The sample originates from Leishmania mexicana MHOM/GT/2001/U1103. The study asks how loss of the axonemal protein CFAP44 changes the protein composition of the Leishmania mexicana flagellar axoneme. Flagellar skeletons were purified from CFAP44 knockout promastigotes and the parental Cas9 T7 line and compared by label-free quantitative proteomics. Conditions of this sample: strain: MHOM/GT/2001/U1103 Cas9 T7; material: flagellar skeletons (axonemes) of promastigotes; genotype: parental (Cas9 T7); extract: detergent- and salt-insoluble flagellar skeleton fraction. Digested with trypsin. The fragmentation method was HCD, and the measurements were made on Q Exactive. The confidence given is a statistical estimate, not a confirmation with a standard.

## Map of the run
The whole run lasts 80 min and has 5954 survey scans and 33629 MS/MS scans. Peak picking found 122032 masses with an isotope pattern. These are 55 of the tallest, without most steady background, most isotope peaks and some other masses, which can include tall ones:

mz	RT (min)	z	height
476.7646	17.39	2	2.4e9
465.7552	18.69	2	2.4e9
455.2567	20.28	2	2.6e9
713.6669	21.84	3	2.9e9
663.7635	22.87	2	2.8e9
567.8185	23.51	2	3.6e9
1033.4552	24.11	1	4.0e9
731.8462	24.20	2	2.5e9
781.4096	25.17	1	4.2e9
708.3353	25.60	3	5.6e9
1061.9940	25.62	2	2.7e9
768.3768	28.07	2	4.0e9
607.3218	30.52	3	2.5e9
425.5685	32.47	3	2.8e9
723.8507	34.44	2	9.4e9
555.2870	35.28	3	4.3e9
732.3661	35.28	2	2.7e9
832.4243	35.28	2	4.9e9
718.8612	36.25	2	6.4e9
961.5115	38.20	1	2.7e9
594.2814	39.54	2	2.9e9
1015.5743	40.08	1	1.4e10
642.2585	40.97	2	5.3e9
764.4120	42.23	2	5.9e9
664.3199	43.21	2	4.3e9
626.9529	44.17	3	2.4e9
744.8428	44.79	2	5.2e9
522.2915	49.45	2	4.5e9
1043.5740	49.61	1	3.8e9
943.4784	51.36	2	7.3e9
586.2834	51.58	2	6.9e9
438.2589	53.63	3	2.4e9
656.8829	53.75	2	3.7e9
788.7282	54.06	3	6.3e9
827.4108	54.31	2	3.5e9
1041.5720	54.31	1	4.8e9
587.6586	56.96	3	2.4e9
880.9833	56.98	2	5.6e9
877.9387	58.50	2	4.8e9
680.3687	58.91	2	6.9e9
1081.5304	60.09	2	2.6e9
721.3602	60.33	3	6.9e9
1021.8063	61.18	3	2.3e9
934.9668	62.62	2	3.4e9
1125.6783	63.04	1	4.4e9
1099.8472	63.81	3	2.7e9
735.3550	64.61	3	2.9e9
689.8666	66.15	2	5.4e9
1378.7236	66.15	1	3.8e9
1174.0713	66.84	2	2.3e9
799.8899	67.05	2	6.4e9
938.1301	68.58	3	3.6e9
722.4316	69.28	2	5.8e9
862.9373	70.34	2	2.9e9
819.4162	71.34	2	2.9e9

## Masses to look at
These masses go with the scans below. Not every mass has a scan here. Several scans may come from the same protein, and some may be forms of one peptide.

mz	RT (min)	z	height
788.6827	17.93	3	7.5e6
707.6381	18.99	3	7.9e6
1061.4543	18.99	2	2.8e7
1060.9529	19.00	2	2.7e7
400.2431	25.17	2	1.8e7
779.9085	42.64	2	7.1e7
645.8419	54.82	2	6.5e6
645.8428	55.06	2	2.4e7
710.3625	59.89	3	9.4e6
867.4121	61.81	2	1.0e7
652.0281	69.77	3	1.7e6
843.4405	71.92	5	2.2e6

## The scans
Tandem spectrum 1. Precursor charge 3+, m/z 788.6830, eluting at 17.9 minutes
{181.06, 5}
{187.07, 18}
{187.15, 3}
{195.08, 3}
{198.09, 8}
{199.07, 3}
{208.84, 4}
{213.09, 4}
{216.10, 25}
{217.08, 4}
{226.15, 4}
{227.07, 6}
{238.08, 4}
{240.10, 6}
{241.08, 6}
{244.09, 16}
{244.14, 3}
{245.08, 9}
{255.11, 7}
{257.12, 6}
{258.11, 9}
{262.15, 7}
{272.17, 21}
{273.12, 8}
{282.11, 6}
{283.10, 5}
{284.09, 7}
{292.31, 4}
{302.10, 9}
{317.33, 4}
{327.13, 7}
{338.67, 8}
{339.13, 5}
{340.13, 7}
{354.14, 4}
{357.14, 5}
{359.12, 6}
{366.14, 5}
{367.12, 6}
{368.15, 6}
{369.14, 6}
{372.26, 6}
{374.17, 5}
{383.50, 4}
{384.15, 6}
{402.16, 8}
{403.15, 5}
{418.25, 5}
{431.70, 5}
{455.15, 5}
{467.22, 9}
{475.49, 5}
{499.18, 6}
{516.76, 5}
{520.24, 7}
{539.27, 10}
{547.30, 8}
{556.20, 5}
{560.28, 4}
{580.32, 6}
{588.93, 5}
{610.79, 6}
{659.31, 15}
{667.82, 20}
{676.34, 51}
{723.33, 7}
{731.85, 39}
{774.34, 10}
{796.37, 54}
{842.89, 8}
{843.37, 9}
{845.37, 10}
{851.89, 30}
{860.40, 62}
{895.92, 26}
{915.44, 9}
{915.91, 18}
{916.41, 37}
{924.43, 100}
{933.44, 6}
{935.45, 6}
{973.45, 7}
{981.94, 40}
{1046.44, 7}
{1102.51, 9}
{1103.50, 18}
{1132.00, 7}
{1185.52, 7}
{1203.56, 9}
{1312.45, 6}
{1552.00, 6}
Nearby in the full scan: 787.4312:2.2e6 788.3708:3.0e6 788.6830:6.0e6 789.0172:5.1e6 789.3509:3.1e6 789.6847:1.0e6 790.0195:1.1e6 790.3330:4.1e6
Peak assignments: {"y2 +SR": 262.15, "y3 +R": 418.25, "y4 +E": 547.30, "y5 +E": 676.34, "y5++": 338.67, "y7++ +AD": 431.70, "y8 +A": 933.44, "y8++": 467.22, "y9++ +V": 516.76, "y10++ +S": 560.28, "y11++ +T": 610.79, "y12++ +N": 667.82, "y13++ +Q": 731.85, "y14++ +E": 796.37, "y15++ +Q": 860.40, "y16++ +A": 895.92, "y17++ +G": 924.43, "y18++ +D": 981.94, "y21++ +GGE": 1103.50, "y22++ +G": 1132.00, "b3 +TGG": 216.10, "b4 +G": 273.12, "b5 +E": 402.16, "y2-H2O": 244.14, "y5-NH3": 659.31, "y6-NH3": 774.34, "y7-NH3": 845.37, "y8-H2O": 915.44, "y8-NH3": 916.41, "y10-NH3": 1102.51, "y11-NH3": 1203.56, "y13-NH3++": 723.33, "y15-NH3++": 851.89, "y17-NH3++": 915.91, "b3-H2O": 198.09, "b4-H2O": 255.11, "b5-H2O": 384.15, "b6-H2O": 499.18, "b7-H2O": 556.20, "a5": 374.17, "int. GE": 187.07, "int. ED-CO": 217.08, "int. ED-H2O": 227.07, "int. QE-H2O": 240.10, "int. GGE": 244.09, "int. ED": 245.08, "int. GAQ": 257.12, "int. QE": 258.11, "int. GED-H2O": 284.09, "int. GED": 302.10, "int. GGED": 359.12}
Match: TGGGEDGAQEQNTSVAADEERSR
Reliability: very strong, 99%
From: Cilia- and flagella-associated protein 206 (LMXM_36_6030, E9AU38)

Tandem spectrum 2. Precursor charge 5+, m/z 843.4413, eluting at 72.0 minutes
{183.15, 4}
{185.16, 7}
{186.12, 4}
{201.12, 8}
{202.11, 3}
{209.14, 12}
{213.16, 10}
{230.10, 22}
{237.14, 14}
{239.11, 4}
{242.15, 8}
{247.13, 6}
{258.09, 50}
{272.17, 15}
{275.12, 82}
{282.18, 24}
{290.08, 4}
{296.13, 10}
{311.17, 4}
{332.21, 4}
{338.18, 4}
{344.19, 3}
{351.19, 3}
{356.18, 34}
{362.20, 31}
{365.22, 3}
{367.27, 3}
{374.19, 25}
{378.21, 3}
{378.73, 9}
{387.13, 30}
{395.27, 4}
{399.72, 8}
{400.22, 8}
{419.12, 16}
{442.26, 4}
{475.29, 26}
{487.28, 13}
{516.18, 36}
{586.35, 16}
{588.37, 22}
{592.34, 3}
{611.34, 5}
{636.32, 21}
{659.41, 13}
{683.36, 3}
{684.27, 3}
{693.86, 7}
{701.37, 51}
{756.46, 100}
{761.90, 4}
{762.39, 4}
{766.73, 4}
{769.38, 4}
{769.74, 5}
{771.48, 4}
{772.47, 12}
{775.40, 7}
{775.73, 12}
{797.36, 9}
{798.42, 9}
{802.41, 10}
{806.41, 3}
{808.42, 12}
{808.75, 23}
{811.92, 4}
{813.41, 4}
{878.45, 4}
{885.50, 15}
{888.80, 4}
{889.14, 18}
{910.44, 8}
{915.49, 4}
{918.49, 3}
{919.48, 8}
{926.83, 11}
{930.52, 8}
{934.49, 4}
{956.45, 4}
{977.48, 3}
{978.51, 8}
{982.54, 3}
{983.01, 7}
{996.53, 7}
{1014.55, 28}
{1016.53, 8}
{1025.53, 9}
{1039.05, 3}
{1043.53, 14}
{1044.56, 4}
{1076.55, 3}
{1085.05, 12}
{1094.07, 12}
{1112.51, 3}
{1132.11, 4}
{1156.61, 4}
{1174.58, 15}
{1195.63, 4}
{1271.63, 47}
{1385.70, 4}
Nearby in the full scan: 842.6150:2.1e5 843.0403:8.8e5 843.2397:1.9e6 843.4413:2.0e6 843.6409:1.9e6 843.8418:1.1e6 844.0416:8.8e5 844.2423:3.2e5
Peak assignments: {"y4": 362.20, "y5 +L": 475.29, "y6 +L": 588.37, "y7 +A": 659.41, "y8 +P": 756.46, "y8++": 378.73, "y9 +E": 885.50, "y10 +E": 1014.55, "y11 +C(+57.02)": 1174.58, "y12 +P": 1271.63, "y12++": 636.32, "b2 +HH": 275.12, "b3 +V": 374.19, "b4 +L": 487.28, "b5 +V": 586.35, "b6 +D": 701.37, "b6++": 351.19, "b7 +P": 798.42, "b7++": 399.72, "b9 +IA": 982.54, "b14": 1385.70, "b15++ +H": 761.90, "b20++": 1043.53, "b21++ +T": 1094.07, "b22+++ +H": 775.40, "b23+++ +V": 808.42, "b25+++ +LQ": 888.80, "y2-NH3": 201.12, "y4-H2O": 344.19, "y10-H2O": 996.53, "b3-H2O": 356.18, "b6-H2O": 683.36, "b16-H2O++": 802.41, "b21-H2O++": 1085.05, "a2": 247.13, "int. VL-CO": 185.16, "int. HV-CO": 209.14, "int. VL": 213.16, "int. HV": 237.14, "int. TH": 239.11, "int. LQ": 242.15, "int. PIA": 282.18, "int. C(+57.02)E": 290.08, "int. HVT": 338.18, "int. PC(+57.02)E": 387.13, "int. PALL": 395.27, "int. C(+57.02)EE": 419.12, "int. PC(+57.02)EE": 516.18, "int. PC(+57.02)EEPA": 684.27, "b7++ isotope": 400.22, "b22+++ isotope": 775.73, "b23+++ isotope": 808.75, "b25+++ isotope": 889.14}
Match: HHVLVDPIASASTGHVTSYITHVLQLYPC(+57.02)EEPALLGSAK as its M+2 isotope
Reliability: strong, 95%
From: Cilia- and flagella-associated protein 206 (LMXM_36_6030, E9AU38)

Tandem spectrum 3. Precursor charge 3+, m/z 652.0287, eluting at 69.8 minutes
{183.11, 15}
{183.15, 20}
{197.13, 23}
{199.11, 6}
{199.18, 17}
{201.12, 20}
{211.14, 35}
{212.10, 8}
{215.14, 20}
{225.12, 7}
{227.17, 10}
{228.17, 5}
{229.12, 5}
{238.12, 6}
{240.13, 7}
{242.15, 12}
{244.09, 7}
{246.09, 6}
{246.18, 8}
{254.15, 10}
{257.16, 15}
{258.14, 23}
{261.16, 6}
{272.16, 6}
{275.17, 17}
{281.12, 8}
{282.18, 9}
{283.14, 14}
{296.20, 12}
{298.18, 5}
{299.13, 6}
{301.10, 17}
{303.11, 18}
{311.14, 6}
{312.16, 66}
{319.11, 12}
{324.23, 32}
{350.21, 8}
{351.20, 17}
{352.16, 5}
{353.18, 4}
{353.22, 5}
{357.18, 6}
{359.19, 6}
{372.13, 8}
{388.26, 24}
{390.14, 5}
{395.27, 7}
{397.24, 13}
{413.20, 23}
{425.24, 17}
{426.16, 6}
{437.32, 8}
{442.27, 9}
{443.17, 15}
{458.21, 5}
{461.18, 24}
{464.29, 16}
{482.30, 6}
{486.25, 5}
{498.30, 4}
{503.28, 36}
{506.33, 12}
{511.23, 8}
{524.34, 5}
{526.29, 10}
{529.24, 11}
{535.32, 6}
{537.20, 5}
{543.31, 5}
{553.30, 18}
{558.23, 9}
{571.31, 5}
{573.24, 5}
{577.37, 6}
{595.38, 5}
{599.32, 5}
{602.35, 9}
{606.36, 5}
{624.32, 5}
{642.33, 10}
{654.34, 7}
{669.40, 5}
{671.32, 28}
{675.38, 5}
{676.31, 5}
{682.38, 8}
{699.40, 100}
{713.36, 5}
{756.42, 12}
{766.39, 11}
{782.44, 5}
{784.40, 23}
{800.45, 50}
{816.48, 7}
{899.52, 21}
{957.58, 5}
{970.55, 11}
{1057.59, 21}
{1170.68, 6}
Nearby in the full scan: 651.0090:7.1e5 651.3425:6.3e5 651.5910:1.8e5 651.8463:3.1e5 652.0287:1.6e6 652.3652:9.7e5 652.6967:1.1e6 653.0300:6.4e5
Peak assignments: {"y2 +QK": 275.17, "y3 +L": 388.26, "y4 +D": 503.28, "y5 +V": 602.35, "y6 +P": 699.40, "y6++": 350.21, "y7 +T": 800.45, "y8 +V": 899.52, "y9 +A": 970.55, "y10 +S": 1057.59, "y11 +L": 1170.68, "b3 +AAC(+57.02)": 303.11, "b4 +S": 390.14, "b5 +A": 461.18, "b6 +P": 558.23, "b7 +L": 671.32, "b8 +L": 784.40, "y2-H2O": 257.16, "y2-NH3": 258.14, "y4-NH3": 486.25, "y7-H2O": 782.44, "b4-H2O": 372.13, "b5-H2O": 443.17, "b8-H2O": 766.39, "int. LSA-H2O": 254.15, "int. LSA": 272.16, "int. APL": 282.18, "int. VTP": 298.18, "int. AC(+57.02)S-H2O": 301.10, "int. PVD": 312.16, "int. AC(+57.02)S": 319.11, "int. PLL": 324.23, "int. DLQ": 357.18, "int. SAVT": 359.19, "int. APLL": 395.27, "int. VTPV": 397.24, "int. TPVD": 413.20, "int. PVDL": 425.24, "int. PLLLS": 524.34, "int. PVDLQ": 553.30, "int. PLLLSA": 595.38}
Match: AAC(+57.02)SAPLLLSAVTPVDLQK
Reliability: very strong, 99%
From: Cilia- and flagella-associated protein 206 (LMXM_36_6030, E9AU38)

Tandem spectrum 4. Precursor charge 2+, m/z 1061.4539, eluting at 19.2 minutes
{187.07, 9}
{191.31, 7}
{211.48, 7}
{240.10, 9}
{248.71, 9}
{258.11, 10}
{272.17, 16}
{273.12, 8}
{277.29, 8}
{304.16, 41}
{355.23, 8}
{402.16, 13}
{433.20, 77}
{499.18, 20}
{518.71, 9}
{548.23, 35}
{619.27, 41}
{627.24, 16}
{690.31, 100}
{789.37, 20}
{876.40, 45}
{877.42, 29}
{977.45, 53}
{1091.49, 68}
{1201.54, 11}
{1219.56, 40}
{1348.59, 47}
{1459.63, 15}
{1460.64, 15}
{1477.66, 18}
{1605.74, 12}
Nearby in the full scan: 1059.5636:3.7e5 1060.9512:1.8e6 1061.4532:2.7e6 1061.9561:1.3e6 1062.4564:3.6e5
Peak assignments: {"y2 +ER": 304.16, "y3 +E": 433.20, "y4 +D": 548.23, "y5 +A": 619.27, "y6 +A": 690.31, "y7 +V": 789.37, "y8 +S": 876.40, "y9 +T": 977.45, "y10 +N": 1091.49, "y11 +Q": 1219.56, "y12 +E": 1348.59, "b4": 273.12, "b5 +E": 402.16, "y11-H2O": 1201.54, "y13-NH3": 1459.63, "b6-H2O": 499.18, "b8-H2O": 627.24, "int. GE": 187.07, "int. QE-H2O": 240.10, "int. QE": 258.11}
Match: TGGGEDGAQEQNTSVAADEER as its M+1 isotope
Reliability: very strong, 98%
From: Cilia- and flagella-associated protein 206 (LMXM_36_6030, E9AU38)

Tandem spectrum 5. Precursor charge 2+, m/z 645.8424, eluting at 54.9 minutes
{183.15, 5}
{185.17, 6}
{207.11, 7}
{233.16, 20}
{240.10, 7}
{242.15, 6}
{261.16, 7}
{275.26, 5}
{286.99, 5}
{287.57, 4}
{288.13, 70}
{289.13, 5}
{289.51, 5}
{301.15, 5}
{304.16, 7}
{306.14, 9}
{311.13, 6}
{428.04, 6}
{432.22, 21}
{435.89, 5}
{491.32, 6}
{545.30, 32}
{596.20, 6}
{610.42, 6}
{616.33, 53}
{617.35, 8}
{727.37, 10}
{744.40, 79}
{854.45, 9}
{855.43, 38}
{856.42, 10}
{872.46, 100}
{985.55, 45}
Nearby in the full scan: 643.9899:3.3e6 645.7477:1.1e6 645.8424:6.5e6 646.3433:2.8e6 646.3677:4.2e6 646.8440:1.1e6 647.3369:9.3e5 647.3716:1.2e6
Peak assignments: {"y2 +ER": 304.16, "y3 +Q": 432.22, "y4 +L": 545.30, "y5 +A": 616.33, "y6 +Q": 744.40, "y7 +Q": 872.46, "y8 +L": 985.55, "b3 +ASF": 306.14, "y6-NH3": 727.37, "y7-H2O": 854.45, "y7-NH3": 855.43, "b3-H2O": 288.13, "int. FL-CO": 233.16, "int. LQ": 242.15, "int. FL": 261.16}
Match: ASFLQQALQER
Reliability: very strong, 99%
From: Cilia- and flagella-associated protein 206 (LMXM_36_6030, E9AU38)

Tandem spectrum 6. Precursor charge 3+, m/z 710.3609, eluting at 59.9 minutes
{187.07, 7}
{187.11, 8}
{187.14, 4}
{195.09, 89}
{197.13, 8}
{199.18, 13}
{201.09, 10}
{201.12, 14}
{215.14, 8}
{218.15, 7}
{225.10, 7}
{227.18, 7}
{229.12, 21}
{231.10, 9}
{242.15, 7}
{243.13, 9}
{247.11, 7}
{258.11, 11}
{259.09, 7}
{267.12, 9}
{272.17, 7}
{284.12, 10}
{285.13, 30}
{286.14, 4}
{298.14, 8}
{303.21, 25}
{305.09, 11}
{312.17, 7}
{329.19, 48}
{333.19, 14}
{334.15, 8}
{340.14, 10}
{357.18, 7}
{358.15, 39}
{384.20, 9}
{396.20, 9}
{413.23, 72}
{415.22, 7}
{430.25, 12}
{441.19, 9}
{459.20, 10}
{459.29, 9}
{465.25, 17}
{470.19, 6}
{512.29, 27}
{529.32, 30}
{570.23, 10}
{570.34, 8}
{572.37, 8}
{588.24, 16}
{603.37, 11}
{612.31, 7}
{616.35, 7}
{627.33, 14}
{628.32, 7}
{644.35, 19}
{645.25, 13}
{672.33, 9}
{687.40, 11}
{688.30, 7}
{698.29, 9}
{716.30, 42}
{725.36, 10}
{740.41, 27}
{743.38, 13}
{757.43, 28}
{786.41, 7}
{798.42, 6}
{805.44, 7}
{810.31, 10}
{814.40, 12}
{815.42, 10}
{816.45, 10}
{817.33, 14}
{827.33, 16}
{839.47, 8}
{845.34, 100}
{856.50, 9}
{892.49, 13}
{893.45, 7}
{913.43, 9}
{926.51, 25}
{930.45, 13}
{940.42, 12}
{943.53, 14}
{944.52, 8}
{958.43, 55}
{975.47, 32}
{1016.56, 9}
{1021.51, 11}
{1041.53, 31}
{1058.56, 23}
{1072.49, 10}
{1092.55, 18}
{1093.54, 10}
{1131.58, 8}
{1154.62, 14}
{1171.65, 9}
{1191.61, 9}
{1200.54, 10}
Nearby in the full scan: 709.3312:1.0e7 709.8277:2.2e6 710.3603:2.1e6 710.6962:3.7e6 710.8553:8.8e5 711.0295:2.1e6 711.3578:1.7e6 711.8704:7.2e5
Peak assignments: {"y2 +WK": 333.19, "y4 +PV": 529.32, "y5 +S": 616.35, "y7 +SL": 816.45, "b6": 672.33, "b7 +A": 743.38, "b8 +A": 814.40, "b10 +EE": 1072.49, "b12 +AG": 1200.54, "y4-NH3": 512.29, "b7-H2O": 725.36, "a8": 786.41}
Match: SRAVEEAAEEAGLSLSPVWK
Reliability: moderate, 70%
From: Cilia- and flagella-associated protein 206 (LMXM_36_6030, E9AU38), if the peptide is right

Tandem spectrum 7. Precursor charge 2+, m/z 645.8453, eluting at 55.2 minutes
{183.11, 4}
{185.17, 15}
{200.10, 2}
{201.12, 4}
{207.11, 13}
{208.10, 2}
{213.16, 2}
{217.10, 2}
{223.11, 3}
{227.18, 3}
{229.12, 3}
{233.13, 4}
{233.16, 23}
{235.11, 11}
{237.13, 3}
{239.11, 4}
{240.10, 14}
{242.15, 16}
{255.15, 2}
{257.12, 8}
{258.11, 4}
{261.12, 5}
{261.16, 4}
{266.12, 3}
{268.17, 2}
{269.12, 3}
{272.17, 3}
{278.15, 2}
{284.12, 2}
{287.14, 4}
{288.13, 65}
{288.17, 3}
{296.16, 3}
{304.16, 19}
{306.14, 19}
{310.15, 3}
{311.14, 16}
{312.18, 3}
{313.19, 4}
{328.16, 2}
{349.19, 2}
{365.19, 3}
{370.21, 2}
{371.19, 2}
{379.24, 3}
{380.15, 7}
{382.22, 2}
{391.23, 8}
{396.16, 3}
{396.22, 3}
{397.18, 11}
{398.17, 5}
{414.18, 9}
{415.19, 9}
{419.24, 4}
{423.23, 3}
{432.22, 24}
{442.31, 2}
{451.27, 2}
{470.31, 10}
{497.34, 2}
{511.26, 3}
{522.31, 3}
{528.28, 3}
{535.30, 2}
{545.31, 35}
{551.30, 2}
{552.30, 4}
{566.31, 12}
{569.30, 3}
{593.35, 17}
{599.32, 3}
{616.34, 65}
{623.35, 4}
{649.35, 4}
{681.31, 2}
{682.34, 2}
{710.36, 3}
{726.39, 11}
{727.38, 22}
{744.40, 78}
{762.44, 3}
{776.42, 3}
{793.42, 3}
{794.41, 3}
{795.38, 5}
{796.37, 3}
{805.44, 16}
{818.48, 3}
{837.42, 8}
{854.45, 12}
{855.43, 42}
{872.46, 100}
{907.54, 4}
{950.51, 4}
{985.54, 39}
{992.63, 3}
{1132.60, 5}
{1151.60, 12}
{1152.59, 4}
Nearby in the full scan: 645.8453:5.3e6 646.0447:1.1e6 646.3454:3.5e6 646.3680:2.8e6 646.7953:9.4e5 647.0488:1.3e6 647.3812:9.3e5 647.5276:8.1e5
Same precursor as scan 5 and at about the same time. Shared peaks include that scan's b3, y2, y3, y4, y5, y6, y7 and y8.
Peak assignments: {"y2 +ER": 304.16, "y3 +Q": 432.22, "y4 +L": 545.31, "y5 +A": 616.34, "y6 +Q": 744.40, "y7 +Q": 872.46, "y8 +L": 985.54, "b3 +ASF": 306.14, "y2-NH3": 287.14, "y3-NH3": 415.19, "y4-NH3": 528.28, "y5-NH3": 599.32, "y6-H2O": 726.39, "y6-NH3": 727.38, "y7-H2O": 854.45, "y7-NH3": 855.43, "b3-H2O": 288.13, "a3": 278.15, "int. QA": 200.10, "int. SF-CO": 207.11, "int. SF-H2O": 217.10, "int. FL-CO": 233.16, "int. SF": 235.11, "int. QE-H2O": 240.10, "int. LQ": 242.15, "int. QQ": 257.12, "int. QE": 258.11, "int. FL": 261.16, "int. QAL": 313.19, "int. QQA": 328.16, "int. LQQ": 370.21, "int. LQE": 371.19}
Match: ASFLQQALQER
Reliability: very strong, 99%
From: Cilia- and flagella-associated protein 206 (LMXM_36_6030, E9AU38)

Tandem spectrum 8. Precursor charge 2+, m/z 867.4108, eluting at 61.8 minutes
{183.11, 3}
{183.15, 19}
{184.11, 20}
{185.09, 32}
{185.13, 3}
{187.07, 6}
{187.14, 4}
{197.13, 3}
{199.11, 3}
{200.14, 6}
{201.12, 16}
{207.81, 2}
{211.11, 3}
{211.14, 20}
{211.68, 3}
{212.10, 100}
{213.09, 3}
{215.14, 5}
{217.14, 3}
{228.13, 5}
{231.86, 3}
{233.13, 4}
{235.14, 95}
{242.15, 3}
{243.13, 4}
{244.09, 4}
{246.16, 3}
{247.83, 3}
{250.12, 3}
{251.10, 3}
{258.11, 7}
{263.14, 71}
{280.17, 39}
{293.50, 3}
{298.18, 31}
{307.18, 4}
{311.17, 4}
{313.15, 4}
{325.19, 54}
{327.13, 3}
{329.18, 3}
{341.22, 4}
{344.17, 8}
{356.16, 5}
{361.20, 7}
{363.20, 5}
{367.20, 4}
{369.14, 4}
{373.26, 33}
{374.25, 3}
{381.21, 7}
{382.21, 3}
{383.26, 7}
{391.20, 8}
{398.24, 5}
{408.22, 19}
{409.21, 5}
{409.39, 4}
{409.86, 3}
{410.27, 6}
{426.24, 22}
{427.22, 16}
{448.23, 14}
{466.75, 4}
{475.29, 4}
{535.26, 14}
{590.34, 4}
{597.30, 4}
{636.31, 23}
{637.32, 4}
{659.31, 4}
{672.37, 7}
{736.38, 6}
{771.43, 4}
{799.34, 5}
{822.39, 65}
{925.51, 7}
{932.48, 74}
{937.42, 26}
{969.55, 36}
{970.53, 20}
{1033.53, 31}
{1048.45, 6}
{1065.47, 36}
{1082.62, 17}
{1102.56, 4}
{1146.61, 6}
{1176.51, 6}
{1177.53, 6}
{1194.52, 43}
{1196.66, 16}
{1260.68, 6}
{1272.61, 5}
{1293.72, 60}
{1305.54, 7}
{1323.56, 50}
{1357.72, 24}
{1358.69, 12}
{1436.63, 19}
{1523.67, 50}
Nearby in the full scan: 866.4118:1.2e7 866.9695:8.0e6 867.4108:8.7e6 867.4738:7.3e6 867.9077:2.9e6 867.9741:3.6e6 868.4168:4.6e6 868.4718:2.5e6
Peak assignments: {"y2 +WR": 361.20, "y3 +S": 448.23, "y4 +S": 535.26, "y5 +T": 636.31, "y6 +W": 822.39, "y7 +D": 937.42, "y8 +Q": 1065.47, "y9 +E": 1194.52, "y10 +E": 1323.56, "y11 +L": 1436.63, "y12 +S": 1523.67, "b2 +LP": 211.14, "b3 +S": 298.18, "y2-NH3": 344.17, "y8-NH3": 1048.45, "y9-H2O": 1176.51, "y10-H2O": 1305.54, "b3-H2O": 280.17, "a2": 183.15, "int. PSLE": 427.22}
Match: LPSLEEQDWTSSWR
Reliability: very strong, 99%
From: Cilia- and flagella-associated protein 206 (LMXM_36_6030, E9AU38)
Looks chimeric with: YVLPNLTPVM(+15.99)TDVVR, charge 2, m/z 866.97; its peaks: b2 263.14, y3 373.26, y8 932.48, y9 1033.53, y12 1357.72

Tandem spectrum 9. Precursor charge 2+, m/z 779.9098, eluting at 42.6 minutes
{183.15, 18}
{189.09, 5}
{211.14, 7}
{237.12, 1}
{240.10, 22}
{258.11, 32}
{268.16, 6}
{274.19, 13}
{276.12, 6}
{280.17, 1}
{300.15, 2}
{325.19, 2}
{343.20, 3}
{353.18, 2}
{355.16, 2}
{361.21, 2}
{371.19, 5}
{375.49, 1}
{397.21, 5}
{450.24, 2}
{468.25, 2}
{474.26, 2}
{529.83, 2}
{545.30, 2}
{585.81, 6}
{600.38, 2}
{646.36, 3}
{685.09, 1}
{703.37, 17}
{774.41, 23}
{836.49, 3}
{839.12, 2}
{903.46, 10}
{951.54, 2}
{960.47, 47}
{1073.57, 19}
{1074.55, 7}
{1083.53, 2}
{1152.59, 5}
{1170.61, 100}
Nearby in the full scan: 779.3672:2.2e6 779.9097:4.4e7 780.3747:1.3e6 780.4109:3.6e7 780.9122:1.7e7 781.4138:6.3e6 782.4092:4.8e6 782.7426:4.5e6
Peak assignments: {"y2 +VR": 274.19, "y4 +AE": 474.26, "y5 +A": 545.30, "y6 +T": 646.36, "y7 +G": 703.37, "y8 +A": 774.41, "y9 +E": 903.46, "y10 +G": 960.47, "y11 +L": 1073.57, "y12 +P": 1170.61, "y12++": 585.81, "b2 +TS": 189.09, "b3 +S": 276.12, "y12-H2O": 1152.59, "b3-H2O": 258.11, "b4-H2O": 371.19, "b5-H2O": 468.25, "int. LP-CO": 183.15, "int. LP": 211.14, "int. PLG": 268.16, "int. LGE": 300.15, "int. PLGE": 397.21}
Match: TSSLPLGEAGTAAEVR
Reliability: very strong, 99%
From: Cilia- and flagella-associated protein 206 (LMXM_36_6030, E9AU38)

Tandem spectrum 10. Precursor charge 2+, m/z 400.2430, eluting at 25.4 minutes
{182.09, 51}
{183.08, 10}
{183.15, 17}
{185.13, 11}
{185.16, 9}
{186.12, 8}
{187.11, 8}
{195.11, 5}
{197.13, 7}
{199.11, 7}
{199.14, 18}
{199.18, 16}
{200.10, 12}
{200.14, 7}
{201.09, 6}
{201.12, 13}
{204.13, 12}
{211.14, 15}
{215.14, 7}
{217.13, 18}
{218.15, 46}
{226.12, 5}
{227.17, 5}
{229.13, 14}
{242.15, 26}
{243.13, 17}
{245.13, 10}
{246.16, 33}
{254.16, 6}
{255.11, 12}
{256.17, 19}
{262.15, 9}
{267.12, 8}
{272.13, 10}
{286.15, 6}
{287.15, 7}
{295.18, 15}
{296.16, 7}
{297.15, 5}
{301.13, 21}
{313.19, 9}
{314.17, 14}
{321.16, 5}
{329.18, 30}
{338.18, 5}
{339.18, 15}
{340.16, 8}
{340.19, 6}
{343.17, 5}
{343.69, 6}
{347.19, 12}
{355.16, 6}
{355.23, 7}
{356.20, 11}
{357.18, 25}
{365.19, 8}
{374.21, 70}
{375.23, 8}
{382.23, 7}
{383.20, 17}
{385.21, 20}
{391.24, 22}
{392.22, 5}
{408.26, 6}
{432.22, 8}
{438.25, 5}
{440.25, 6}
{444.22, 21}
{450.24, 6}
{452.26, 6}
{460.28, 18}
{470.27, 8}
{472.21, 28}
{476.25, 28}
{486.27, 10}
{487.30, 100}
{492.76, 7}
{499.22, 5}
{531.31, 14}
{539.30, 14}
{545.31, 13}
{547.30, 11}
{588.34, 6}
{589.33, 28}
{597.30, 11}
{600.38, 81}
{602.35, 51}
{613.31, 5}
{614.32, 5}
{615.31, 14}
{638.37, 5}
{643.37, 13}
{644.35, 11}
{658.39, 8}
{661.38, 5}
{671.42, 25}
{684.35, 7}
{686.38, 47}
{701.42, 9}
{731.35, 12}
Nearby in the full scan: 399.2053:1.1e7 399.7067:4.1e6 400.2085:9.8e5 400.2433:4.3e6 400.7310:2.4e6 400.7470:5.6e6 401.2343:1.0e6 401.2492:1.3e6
Peak assignments: {"y2 +AR": 246.16, "y3 +Q": 374.21, "y4 +L": 487.30, "y5 +L": 600.38, "y6 +A": 671.42, "b2 +QA": 200.10, "b3 +L": 313.19, "y2-NH3": 229.13, "y3-H2O": 356.20, "y3-NH3": 357.18, "y4-NH3": 470.27, "b2-H2O": 182.09, "b2-NH3": 183.08, "b3-H2O": 295.18, "b3-NH3": 296.16, "b4-H2O": 408.26, "prec-H2O++": 391.24, "int. LLQ": 355.23}
Match: QALLQAR
Reliability: very strong, 99%
From: Cilia- and flagella-associated protein 206 (LMXM_36_6030, E9AU38)
Looks chimeric with: VVAALEAK, charge 2, m/z 400.75; its peaks: b2 199.14, y2 218.15, y3 347.19, y4 460.28, y5 531.31, y6 602.35, y7 701.42

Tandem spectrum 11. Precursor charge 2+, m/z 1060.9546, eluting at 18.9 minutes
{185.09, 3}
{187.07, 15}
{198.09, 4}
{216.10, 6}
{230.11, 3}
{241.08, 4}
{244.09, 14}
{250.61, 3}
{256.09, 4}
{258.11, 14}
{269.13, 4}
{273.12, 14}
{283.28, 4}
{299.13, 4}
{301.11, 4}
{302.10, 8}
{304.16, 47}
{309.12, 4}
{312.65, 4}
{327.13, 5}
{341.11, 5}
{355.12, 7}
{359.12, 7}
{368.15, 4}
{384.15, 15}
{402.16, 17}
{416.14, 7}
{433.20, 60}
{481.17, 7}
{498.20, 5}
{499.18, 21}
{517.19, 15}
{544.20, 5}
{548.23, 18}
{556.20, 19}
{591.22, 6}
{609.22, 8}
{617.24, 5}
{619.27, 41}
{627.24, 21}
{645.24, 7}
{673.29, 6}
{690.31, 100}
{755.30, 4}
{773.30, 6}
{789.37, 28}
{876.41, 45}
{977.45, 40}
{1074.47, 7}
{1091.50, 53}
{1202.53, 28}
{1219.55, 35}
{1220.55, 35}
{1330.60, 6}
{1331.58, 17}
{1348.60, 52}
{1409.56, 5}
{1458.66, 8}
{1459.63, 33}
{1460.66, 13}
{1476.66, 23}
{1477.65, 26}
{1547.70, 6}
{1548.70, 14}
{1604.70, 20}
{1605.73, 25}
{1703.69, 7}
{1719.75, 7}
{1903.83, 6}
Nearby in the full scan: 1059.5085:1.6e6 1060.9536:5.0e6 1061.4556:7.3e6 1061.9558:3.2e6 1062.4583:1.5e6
Relative to scan 1, the neutral mass is about 243.13 Da lighter. Recurring here: scan 1's b3, b4 and b5. Shifted by that mass: that scan's y4 to 304.16 (y2 here), y5 to 433.20 (y3 here), y8 to 690.31 (y6 here).
Peak assignments: {"y2 +ER": 304.16, "y3 +E": 433.20, "y4 +D": 548.23, "y5 +A": 619.27, "y6 +A": 690.31, "y7 +V": 789.37, "y8 +S": 876.41, "y9 +T": 977.45, "y10 +N": 1091.50, "y11 +Q": 1219.55, "y12 +E": 1348.60, "y13 +Q": 1476.66, "y14 +A": 1547.70, "y15 +G": 1604.70, "y16 +D": 1719.75, "b3 +TGG": 216.10, "b4 +G": 273.12, "b5 +E": 402.16, "b6 +D": 517.19, "b8 +GA": 645.24, "b9 +Q": 773.30, "y6-NH3": 673.29, "y10-NH3": 1074.47, "y11-NH3": 1202.53, "y12-H2O": 1330.60, "y12-NH3": 1331.58, "y13-H2O": 1458.66, "y13-NH3": 1459.63, "b3-H2O": 198.09, "b5-H2O": 384.15, "b6-H2O": 499.18, "b7-H2O": 556.20, "b8-H2O": 627.24, "b9-H2O": 755.30, "int. GE": 187.07, "int. QE-CO": 230.11, "int. GGE": 244.09, "int. QE": 258.11, "int. GGGE": 301.11, "int. GED": 302.10, "int. GGED": 359.12, "y11 isotope": 1220.55, "y13 isotope": 1477.65}
Match: TGGGEDGAQEQNTSVAADEER
Reliability: very strong, 99%
From: Cilia- and flagella-associated protein 206 (LMXM_36_6030, E9AU38)

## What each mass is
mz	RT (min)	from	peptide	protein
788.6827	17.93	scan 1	TGGGEDGAQEQNTSVAADEERSR	Cilia- and flagella-associated protein 206 (E9AU38)
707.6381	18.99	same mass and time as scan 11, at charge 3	TGGGEDGAQEQNTSVAADEER	Cilia- and flagella-associated protein 206 (E9AU38)
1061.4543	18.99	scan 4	TGGGEDGAQEQNTSVAADEER as its M+1 isotope	Cilia- and flagella-associated protein 206 (E9AU38)
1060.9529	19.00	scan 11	TGGGEDGAQEQNTSVAADEER	Cilia- and flagella-associated protein 206 (E9AU38)
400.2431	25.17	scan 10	QALLQAR	Cilia- and flagella-associated protein 206 (E9AU38)
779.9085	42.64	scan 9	TSSLPLGEAGTAAEVR	Cilia- and flagella-associated protein 206 (E9AU38)
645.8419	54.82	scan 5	ASFLQQALQER	Cilia- and flagella-associated protein 206 (E9AU38)
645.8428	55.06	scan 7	ASFLQQALQER	Cilia- and flagella-associated protein 206 (E9AU38)
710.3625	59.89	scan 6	SRAVEEAAEEAGLSLSPVWK (uncertain)	Cilia- and flagella-associated protein 206 (E9AU38), if the peptide is right
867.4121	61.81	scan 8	LPSLEEQDWTSSWR	Cilia- and flagella-associated protein 206 (E9AU38)
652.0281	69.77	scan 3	AAC(+57.02)SAPLLLSAVTPVDLQK	Cilia- and flagella-associated protein 206 (E9AU38)
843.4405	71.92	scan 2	HHVLVDPIASASTGHVTSYITHVLQLYPC(+57.02)EEPALLGSAK as its M+2 isotope	Cilia- and flagella-associated protein 206 (E9AU38)

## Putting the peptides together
- Scans 1, 2, 3, 4, 5, 7, 8, 9, 10 and 11: 8 peptides of Cilia- and flagella-associated protein 206 (LMXM_36_6030, E9AU38). These scans cover residues 634-649, 679-692, 703-764, 889-895, 949-959 and 1000-1018 of its 2336 residues. Scan 6 may belong here too.